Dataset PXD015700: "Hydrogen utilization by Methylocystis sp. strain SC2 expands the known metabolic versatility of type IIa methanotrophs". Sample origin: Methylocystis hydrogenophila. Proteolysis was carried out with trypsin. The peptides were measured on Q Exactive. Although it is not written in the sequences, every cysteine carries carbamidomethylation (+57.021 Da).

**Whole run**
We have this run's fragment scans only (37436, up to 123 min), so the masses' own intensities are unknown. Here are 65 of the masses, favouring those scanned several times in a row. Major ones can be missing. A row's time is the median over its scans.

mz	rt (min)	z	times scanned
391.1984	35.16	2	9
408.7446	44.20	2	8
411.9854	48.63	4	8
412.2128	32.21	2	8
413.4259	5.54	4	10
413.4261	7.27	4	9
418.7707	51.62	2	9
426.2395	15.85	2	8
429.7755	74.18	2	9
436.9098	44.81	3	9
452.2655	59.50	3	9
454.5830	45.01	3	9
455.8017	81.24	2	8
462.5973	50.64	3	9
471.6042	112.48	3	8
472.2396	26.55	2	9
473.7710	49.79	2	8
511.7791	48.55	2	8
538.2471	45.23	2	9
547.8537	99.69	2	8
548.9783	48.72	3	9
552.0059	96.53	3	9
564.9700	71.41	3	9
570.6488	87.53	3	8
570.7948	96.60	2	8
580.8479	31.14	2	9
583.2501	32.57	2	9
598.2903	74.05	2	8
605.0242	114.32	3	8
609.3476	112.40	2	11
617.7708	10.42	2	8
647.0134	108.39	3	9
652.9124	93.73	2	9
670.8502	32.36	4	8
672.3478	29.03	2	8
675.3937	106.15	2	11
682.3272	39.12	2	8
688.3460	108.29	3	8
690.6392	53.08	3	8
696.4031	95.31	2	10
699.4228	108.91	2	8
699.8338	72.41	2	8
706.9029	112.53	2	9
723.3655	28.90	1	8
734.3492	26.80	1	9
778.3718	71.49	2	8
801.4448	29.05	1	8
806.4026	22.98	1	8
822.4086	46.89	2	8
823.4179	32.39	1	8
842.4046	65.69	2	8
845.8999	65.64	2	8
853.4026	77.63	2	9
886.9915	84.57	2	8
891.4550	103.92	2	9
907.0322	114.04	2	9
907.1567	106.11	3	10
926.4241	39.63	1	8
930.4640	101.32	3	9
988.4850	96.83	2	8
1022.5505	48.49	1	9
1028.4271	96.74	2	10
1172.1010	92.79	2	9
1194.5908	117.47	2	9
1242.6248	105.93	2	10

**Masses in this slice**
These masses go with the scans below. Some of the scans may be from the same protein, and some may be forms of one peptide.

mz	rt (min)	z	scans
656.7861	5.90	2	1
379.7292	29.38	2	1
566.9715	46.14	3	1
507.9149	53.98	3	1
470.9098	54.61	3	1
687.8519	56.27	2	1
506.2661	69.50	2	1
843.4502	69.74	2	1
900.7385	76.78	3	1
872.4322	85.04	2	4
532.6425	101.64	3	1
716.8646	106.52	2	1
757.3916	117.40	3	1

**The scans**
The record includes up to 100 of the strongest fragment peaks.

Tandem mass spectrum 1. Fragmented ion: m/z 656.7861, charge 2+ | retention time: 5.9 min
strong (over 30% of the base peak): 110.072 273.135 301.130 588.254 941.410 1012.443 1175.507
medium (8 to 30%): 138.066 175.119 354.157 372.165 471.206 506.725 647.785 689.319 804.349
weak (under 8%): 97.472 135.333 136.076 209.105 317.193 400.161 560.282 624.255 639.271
Fragment assignments:
175.12  y1 +R
317.19  y3 +AA
560.28  y5 +NE
689.32  y6 +E
804.35  y7 +D
941.41  y8 +H
471.21  y8++
1012.44  y9 +A
506.73  y9++
1175.51  y10 +Y
588.25  y10++
301.13  b2 +HY
372.17  b3 +A
624.26  b5 +HD
354.16  b3-H2O
273.14  a2
647.79  prec-H2O++
209.11  internal AH
110.07  immonium H
136.08  immonium Y
Hits: {"HYAHDENEAAR": 0.99}

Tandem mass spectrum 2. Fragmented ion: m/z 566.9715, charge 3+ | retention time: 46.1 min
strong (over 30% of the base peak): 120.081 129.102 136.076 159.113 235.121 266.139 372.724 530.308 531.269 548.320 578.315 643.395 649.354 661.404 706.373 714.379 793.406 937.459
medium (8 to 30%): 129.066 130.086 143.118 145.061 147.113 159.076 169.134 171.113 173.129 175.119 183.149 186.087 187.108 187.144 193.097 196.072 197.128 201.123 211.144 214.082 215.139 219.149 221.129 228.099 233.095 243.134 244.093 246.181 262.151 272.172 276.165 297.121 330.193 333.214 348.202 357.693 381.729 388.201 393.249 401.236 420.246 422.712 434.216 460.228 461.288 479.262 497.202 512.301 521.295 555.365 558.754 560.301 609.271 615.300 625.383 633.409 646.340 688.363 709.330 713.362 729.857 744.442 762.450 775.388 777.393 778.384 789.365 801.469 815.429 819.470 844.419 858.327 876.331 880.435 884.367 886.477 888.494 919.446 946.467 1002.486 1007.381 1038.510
Fragment assignments:
147.11  y1 +K
246.18  y2 +V
333.21  y3 +S
420.25  y4 +S
521.30  y5 +T
578.32  y6 +G
649.35  y7 +A
706.37  y8 +G
793.41  y9 +S
880.44  y10 +S
937.46  y11 +G
1038.51  y12 +T
235.12  b2 +HP
348.20  b3 +I
461.29  b4 +I
548.32  b5 +S
661.40  b6 +I
762.45  b7 +T
381.73  b7++
819.47  b8 +G
129.10  y1-H2O
130.09  y1-NH3
560.30  y6-H2O
688.36  y8-H2O
775.39  y9-H2O
388.20  y9-H2O++
919.45  y11-H2O
460.23  y11-H2O++
330.19  b3-H2O
530.31  b5-H2O
643.40  b6-H2O
744.44  b7-H2O
372.72  b7-H2O++
801.47  b8-H2O
401.24  b8-H2O++
888.49  b9-H2O
633.41  a6
129.07  internal GA
145.06  internal GS
159.08  internal TG
159.11  internal SV-CO
173.13  internal IS-CO
183.15  internal PI-CO
186.09  internal GAG
187.11  internal SV
187.14  internal IT-CO
197.13  internal IT-H2O
201.12  internal IS
211.14  internal PI
215.14  internal IT
Hits: {"HPIISITGSSGAGTSSVK": 0.99}

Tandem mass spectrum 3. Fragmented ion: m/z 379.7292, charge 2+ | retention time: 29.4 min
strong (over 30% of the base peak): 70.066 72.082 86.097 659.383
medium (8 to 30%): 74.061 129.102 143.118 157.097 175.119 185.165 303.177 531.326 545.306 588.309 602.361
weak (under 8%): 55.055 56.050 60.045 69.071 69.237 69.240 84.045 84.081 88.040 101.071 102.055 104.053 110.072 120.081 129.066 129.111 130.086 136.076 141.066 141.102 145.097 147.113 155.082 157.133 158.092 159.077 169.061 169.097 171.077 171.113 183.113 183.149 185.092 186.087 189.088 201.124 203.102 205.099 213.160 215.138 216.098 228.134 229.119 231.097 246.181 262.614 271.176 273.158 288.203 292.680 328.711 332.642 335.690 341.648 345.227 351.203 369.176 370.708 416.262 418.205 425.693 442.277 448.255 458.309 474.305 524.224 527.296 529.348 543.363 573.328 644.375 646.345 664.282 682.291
Fragment assignments:
175.12  y1 +R
288.20  y2 +L
474.31  y4 +SV
531.33  y5 +G
602.36  y6 +A
659.38  y7 +G
157.10  b2 +VG
228.13  b3 +A
158.09  y1-NH3
271.18  y2-NH3
292.68  y6-H2O++
129.10  a2
101.07  internal GA-CO
129.07  internal GA
185.17  internal VL-CO
186.09  internal GAG
213.16  internal VL
216.10  internal AGS
60.05  immonium S
72.08  immonium V
86.10  immonium L/I
Hits: {"VGAGSVLR": 0.99}

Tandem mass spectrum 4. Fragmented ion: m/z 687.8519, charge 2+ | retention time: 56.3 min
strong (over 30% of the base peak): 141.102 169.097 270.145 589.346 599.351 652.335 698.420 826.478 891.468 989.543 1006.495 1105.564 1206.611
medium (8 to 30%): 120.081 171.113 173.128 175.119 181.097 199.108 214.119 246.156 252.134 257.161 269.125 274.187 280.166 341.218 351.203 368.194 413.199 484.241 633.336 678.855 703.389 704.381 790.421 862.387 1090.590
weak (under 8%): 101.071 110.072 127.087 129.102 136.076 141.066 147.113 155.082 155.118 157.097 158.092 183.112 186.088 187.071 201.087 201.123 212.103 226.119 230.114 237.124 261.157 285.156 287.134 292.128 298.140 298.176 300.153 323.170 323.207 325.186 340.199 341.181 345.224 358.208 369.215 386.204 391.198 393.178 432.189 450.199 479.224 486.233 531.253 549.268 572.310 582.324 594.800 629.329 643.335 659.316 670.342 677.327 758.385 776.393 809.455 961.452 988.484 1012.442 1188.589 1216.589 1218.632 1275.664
Fragment assignments:
175.12  y1 +R
246.16  y2 +A
345.22  y3 +V
589.35  y5 +PF
703.39  y6 +N
790.42  y7 +S
891.47  y8 +T
1006.50  y9 +D
1105.56  y10 +V
1206.61  y11 +T
652.34  y12++ +P
169.10  b2 +AP
270.15  b3 +T
369.22  b4 +V
484.24  b5 +D
158.09  y1-NH3
988.48  y9-H2O
594.80  y11-H2O++
643.34  y12-H2O++
252.13  b3-H2O
351.20  b4-H2O
141.10  a2
341.22  a4
678.86  prec-H2O++
171.11  internal VA
173.13  internal TV-CO
181.10  internal PT-H2O
183.11  internal TV-H2O
199.11  internal PT
201.12  internal TV
212.10  internal NP
280.17  internal PTV-H2O
298.18  internal PTV
120.08  immonium F
Hits: {"APTVDTSNPFVAR": 0.99}
Probable second peptide in the scan: VGGATYQVPVEVR, 2+, precursor 687.87. Ions: b2 157.10, b3 214.12, y2 274.19, b4 285.16, b5 386.20, b6 549.27, y5 599.35, b7 677.33, y6 698.42, b8 776.39, y7 826.48, y8 989.54, y9 1090.59, y12 1275.66

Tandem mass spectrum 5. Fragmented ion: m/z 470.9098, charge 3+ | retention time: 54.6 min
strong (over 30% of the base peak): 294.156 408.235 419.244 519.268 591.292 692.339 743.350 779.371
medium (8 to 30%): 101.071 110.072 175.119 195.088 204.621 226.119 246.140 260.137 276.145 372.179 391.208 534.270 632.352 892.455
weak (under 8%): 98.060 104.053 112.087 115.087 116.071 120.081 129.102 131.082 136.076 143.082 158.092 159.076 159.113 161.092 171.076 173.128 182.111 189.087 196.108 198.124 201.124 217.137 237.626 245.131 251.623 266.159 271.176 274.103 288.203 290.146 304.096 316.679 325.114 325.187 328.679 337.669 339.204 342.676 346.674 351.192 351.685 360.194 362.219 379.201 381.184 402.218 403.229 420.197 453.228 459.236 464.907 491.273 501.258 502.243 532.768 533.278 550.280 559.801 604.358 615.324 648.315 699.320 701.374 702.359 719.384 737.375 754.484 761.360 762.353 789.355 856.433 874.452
Fragment assignments:
175.12  y1 +R
288.20  y2 +L
419.24  y3 +M
534.27  y4 +D
591.29  y5 +G
692.34  y6 +T
346.67  y6++
779.37  y7 +S
892.46  y8 +L
195.09  b2 +HG
294.16  b3 +V
391.21  b4 +P
196.11  b4++
519.27  b5 +Q
260.14  b5++
632.35  b6 +L
316.68  b6++
719.38  b7 +S
360.19  b7++
158.09  y1-NH3
271.18  y2-NH3
402.22  y3-NH3
337.67  y6-H2O++
761.36  y7-H2O
381.18  y7-H2O++
874.45  y8-H2O
550.28  y10-H2O++
276.15  b3-H2O
501.26  b5-H2O
502.24  b5-NH3
251.62  b5-NH3++
615.32  b6-NH3
701.37  b7-H2O
702.36  b7-NH3
351.19  b7-H2O++
351.69  b7-NH3++
266.16  a3
491.27  a5
604.36  a6
464.91  prec-H2O+++
131.08  internal TG-CO
159.08  internal TG
161.09  internal ST-CO
171.08  internal ST-H2O
173.13  internal LS-CO
189.09  internal ST
198.12  internal PQ-CO
201.12  internal LS
217.14  internal ML-CO
226.12  internal PQ
245.13  internal ML
274.10  internal TGD
304.10  internal GDM
325.19  internal VPQ
339.20  internal PQL
101.07  immonium Q
104.05  immonium M
110.07  immonium H
112.09  immonium R-NH3
Hits: {"HGVPQLSTGDMLR": 0.99}

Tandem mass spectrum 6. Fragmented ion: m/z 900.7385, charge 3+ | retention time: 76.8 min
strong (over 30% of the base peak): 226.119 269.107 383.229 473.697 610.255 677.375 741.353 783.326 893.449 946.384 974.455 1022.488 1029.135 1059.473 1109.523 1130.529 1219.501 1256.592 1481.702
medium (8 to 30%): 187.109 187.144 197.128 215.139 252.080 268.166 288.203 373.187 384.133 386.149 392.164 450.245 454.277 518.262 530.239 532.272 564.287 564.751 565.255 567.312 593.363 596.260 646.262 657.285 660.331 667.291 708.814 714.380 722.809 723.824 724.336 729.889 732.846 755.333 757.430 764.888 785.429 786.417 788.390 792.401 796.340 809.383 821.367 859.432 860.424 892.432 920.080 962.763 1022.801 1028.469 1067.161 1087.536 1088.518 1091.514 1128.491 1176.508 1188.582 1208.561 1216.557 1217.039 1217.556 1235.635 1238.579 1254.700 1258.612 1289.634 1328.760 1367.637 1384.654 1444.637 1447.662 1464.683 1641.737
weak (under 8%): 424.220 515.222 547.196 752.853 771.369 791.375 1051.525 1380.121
Fragment assignments:
450.25  y3 +FQR
564.29  y4 +N
677.38  y5 +I
792.40  y6 +D
893.45  y7 +T
1022.49  y8 +E
1109.52  y9 +S
1256.59  y10 +F
1384.65  y11 +Q
1481.70  y12 +P
741.35  y12++
1641.74  y13 +C
821.37  y13++
1216.56  y19++
269.11  b2 +MH
384.13  b3 +D
547.20  b4 +Y
646.26  b5 +V
783.33  b6 +H
392.16  b6++
946.38  b7 +Y
473.70  b7++
1059.47  b8 +I
530.24  b8++
1219.50  b9 +C
610.26  b9++
722.81  b11++ +PQ
796.34  b12++ +F
1091.51  y9-H2O
1238.58  y10-H2O
1367.64  y11-NH3
1464.68  y12-NH3
732.85  y12-NH3++
755.33  a6
226.12  internal PQ
373.19  internal PQF
386.15  internal CPQ
515.22  internal HDYV
Hits: {"MHDYVHYICPQFSETDINFQR": 0.99}

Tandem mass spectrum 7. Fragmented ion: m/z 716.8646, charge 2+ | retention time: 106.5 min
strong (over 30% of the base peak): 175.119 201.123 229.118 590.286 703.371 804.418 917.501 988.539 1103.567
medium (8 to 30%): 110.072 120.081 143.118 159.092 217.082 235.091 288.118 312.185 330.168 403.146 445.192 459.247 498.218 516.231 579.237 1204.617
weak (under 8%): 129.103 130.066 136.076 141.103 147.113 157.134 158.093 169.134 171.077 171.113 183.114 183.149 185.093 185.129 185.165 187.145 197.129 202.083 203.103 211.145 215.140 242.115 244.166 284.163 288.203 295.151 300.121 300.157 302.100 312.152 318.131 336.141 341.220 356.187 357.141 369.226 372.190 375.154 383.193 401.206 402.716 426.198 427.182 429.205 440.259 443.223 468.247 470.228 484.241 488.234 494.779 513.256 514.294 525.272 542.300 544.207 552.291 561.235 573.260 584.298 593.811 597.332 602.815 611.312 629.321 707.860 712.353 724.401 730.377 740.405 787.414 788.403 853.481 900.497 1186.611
Fragment assignments: none made
Hits: none found

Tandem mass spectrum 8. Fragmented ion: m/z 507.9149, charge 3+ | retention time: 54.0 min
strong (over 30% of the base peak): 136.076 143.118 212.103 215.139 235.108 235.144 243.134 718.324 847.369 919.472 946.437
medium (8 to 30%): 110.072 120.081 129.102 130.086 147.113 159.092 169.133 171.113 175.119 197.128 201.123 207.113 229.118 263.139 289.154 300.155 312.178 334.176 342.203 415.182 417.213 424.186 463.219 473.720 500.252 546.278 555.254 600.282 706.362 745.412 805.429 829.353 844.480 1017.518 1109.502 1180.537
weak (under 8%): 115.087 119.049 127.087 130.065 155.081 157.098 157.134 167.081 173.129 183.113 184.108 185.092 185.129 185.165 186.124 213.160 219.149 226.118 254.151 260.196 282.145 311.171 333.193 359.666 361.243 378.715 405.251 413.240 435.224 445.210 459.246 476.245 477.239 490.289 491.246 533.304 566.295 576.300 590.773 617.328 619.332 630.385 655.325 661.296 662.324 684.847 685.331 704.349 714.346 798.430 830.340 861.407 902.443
Fragment assignments:
175.12  y1 +R
312.18  y2 +H
459.25  y3 +F
546.28  y4 +S
718.32  y6 +GD
359.67  y6++
847.37  y7 +E
424.19  y7++
946.44  y8 +V
473.72  y8++
1109.50  y9 +Y
555.25  y9++
1180.54  y10 +A
590.77  y10++
243.13  b2 +IE
342.20  b3 +V
413.24  b4 +A
576.30  b5 +Y
829.35  y7-H2O
830.34  y7-NH3
415.18  y7-H2O++
215.14  a2
143.12  internal VA-CO
171.11  internal VA
201.12  internal EV-CO
207.11  internal AY-CO
229.12  internal EV
235.11  internal AY
235.14  internal YV-CO
263.14  internal YV
282.15  internal EVA-H2O
300.16  internal EVA
334.18  internal VAY
463.22  internal EVAY
110.07  immonium H
120.08  immonium F
136.08  immonium Y
Hits: {"IEVAYVEGDSFHR": 0.99}

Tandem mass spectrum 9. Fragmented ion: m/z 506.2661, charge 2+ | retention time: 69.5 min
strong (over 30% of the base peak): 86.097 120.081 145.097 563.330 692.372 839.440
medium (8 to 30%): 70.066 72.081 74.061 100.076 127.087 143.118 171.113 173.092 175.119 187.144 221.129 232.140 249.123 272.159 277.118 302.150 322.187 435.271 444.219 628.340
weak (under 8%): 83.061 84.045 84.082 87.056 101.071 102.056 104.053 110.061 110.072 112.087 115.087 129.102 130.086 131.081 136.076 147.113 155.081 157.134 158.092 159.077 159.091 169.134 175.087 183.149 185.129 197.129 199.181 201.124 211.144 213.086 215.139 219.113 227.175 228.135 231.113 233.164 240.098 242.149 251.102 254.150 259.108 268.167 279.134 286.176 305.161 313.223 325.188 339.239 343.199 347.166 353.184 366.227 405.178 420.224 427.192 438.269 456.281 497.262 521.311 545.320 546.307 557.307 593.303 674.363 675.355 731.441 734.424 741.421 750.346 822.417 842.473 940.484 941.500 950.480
Fragment assignments:
175.12  y1 +R
322.19  y2 +F
435.27  y3 +I
563.33  y4 +Q
692.37  y5 +E
839.44  y6 +F
420.22  y6++
940.48  y7 +T
173.09  b2 +AT
158.09  y1-NH3
305.16  y2-NH3
545.32  y4-H2O
546.31  y4-NH3
674.36  y5-H2O
822.42  y6-NH3
155.08  b2-H2O
302.15  b3-H2O
145.10  a2
497.26  prec-H2O++
221.13  internal TF-CO
231.11  internal TF-H2O
242.15  internal QI
249.12  internal TF
259.11  internal FE-H2O
277.12  internal FE
405.18  internal FEQ
74.06  immonium T
84.05  immonium E-H2O
86.10  immonium L/I
101.07  immonium Q
102.06  immonium E
112.09  immonium R-NH3
120.08  immonium F
Hits: {"ATFEQIFR": 0.99}

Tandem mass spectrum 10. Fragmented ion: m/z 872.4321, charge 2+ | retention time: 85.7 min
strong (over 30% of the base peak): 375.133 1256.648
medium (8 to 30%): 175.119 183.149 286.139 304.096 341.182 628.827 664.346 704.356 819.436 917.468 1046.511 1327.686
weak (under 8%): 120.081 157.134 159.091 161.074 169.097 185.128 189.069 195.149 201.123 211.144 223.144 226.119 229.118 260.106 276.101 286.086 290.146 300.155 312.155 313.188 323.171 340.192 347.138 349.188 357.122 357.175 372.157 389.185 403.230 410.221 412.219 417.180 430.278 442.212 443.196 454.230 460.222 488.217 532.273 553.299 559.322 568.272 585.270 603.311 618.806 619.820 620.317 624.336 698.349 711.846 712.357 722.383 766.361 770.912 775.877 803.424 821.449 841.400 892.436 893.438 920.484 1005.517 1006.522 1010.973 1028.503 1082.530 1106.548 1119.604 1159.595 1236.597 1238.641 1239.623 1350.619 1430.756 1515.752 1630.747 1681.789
Fragment assignments:
175.12  y1 +R
290.15  y2 +D
403.23  y3 +I
532.27  y4 +E
603.31  y5 +A
704.36  y6 +T
803.42  y7 +V
917.47  y8 +N
1046.51  y9 +E
1159.60  y10 +I
1256.65  y11 +P
628.83  y11++
1327.69  y12 +A
664.35  y12++
1515.75  y14 +GM
229.12  b2 +ID
286.14  b3 +G
417.18  b4 +M
488.22  b5 +A
585.27  b6 +P
698.35  b7 +I
1028.50  y9-H2O
1238.64  y11-H2O
1239.62  y11-NH3
619.82  y11-H2O++
620.32  y11-NH3++
201.12  a2
389.19  a4
460.22  a5
161.07  internal GM-CO
169.10  internal AP
183.15  internal PI-CO
189.07  internal GM
211.14  internal PI
260.11  internal GMA
304.10  internal DGM
357.18  internal IEN
375.13  internal DGMA
454.23  internal PIEN
553.30  internal PIENV
Hits: {"IDGMAPIENVTAEIDR": 0.99}

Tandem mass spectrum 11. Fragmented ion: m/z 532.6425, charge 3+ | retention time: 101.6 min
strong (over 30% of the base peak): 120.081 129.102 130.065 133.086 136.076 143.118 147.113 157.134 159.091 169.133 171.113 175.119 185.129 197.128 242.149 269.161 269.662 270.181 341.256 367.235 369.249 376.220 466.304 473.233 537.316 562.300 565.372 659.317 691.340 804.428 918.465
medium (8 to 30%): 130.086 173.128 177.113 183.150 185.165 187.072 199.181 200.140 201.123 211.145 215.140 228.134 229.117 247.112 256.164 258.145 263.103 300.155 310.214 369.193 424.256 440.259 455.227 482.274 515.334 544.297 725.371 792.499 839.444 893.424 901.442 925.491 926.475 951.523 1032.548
Fragment assignments:
147.11  y1 +K
376.22  y3 +TQ
562.30  y4 +W
691.34  y5 +E
804.43  y6 +L
918.47  y7 +N
171.11  b2 +IG
270.18  b3 +V
369.25  b4 +V
466.30  b5 +P
565.37  b6 +V
792.50  b8 +IN
129.10  y1-H2O
130.09  y1-NH3
258.15  y2-NH3
901.44  y7-NH3
143.12  a2
341.26  a4
169.13  internal VP-CO
197.13  internal VP
200.14  internal IN-CO
228.13  internal IN
256.16  internal GVV
310.21  internal PVI
424.26  internal PVIN
159.09  immonium W
Hits: {"IGVVPVINLEWTQK": 0.99}

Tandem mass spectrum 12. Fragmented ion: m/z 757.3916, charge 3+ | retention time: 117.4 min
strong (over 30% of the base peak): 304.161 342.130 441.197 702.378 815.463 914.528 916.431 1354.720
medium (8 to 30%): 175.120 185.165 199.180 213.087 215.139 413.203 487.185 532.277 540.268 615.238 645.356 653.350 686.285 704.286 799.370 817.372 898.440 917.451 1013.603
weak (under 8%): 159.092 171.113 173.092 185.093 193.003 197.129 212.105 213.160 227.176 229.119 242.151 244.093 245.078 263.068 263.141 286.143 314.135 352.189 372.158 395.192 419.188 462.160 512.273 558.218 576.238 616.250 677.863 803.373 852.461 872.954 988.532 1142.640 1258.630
Fragment assignments:
175.12  y1 +R
304.16  y2 +E
419.19  y3 +D
532.28  y4 +I
645.36  y5 +L
702.38  y6 +G
815.46  y7 +I
914.53  y8 +V
1013.60  y9 +V
1142.64  y10 +E
1354.72  y12 +PD
677.86  y12++
576.24  b5
704.29  b7 +GA
817.37  b8 +L
372.16  b3-H2O
441.20  b4-CH4SO
487.19  b4-H2O
558.22  b5-H2O
615.24  b6-H2O
686.29  b7-H2O
799.37  b8-H2O
898.44  b9-H2O
215.14  a2
171.11  internal IG
185.09  internal PD-CO
185.17  internal LV-CO
197.13  internal VP
199.18  internal LI-CO
213.09  internal PD
213.16  internal LV
227.18  internal LI
229.12  internal EV
242.15  internal GAL
244.09  internal DAG
245.08  internal DE
263.07  internal M(+15.99)D
342.13  internal PDE
540.27  internal PDEVV
653.35  internal PDEVVI
Hits: {"EIM(+15.99)DAGALVPDEVVIGLIDER": 0.99}

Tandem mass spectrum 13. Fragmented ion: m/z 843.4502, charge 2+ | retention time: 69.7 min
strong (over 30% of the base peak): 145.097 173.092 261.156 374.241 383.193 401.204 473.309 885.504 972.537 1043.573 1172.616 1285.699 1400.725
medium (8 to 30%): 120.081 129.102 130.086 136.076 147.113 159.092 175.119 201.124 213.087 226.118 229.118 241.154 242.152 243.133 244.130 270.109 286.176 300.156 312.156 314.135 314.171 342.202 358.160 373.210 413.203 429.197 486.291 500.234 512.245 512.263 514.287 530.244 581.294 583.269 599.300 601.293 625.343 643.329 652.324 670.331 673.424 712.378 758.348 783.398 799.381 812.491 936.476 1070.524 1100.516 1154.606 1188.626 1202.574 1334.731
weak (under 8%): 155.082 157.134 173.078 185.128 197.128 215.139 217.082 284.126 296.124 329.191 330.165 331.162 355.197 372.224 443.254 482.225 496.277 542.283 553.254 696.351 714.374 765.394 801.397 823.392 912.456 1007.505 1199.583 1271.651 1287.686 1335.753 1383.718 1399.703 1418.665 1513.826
Fragment assignments: none made
Hits: no confident match

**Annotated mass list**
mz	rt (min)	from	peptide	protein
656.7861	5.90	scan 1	HYAHDENEAAR	Phosphoribulokinase (A0A3G8M0X5)
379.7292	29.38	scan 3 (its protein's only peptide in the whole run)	VGAGSVLR	NUDIX hydrolase (A0ABX6ECL0) (rests on one peptide)
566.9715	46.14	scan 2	HPIISITGSSGAGTSSVK	Phosphoribulokinase (A0A3G8M0X5)
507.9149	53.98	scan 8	IEVAYVEGDSFHR	Phosphoribulokinase (A0A3G8M0X5)
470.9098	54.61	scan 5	HGVPQLSTGDMLR	a variant or close relative of adk
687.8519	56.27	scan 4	APTVDTSNPFVAR	Phosphoribulokinase (A0A3G8M0X5)
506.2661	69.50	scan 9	ATFEQIFR	Phosphoribulokinase (A0A3G8M0X5)
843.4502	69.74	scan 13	unlabelled	-
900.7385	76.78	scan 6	MHDYVHYICPQFSETDINFQR	Phosphoribulokinase (A0A3G8M0X5)
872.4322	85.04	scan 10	IDGMAPIENVTAEIDR	adk
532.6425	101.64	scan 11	IGVVPVINLEWTQK	Phosphoribulokinase (A0A3G8M0X5)
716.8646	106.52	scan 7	unlabelled	-
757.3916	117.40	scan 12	EIM(+15.99)DAGALVPDEVVIGLIDER	adk

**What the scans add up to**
- Scans 1, 2, 4, 6, 8, 9 and 11: 7 peptides of Phosphoribulokinase (EHO51_00045, A0A3G8M0X5, Methylocystis rosea). These scans cover residues 5-30, 34-46, 97-107, 152-165 and 188-221 of its 291 residues.
- Scans 5, 10 and 12: 3 peptides of Adenylate kinase (adk, A0ABX6EIL0, Methylocystis rosea) or of its close relatives.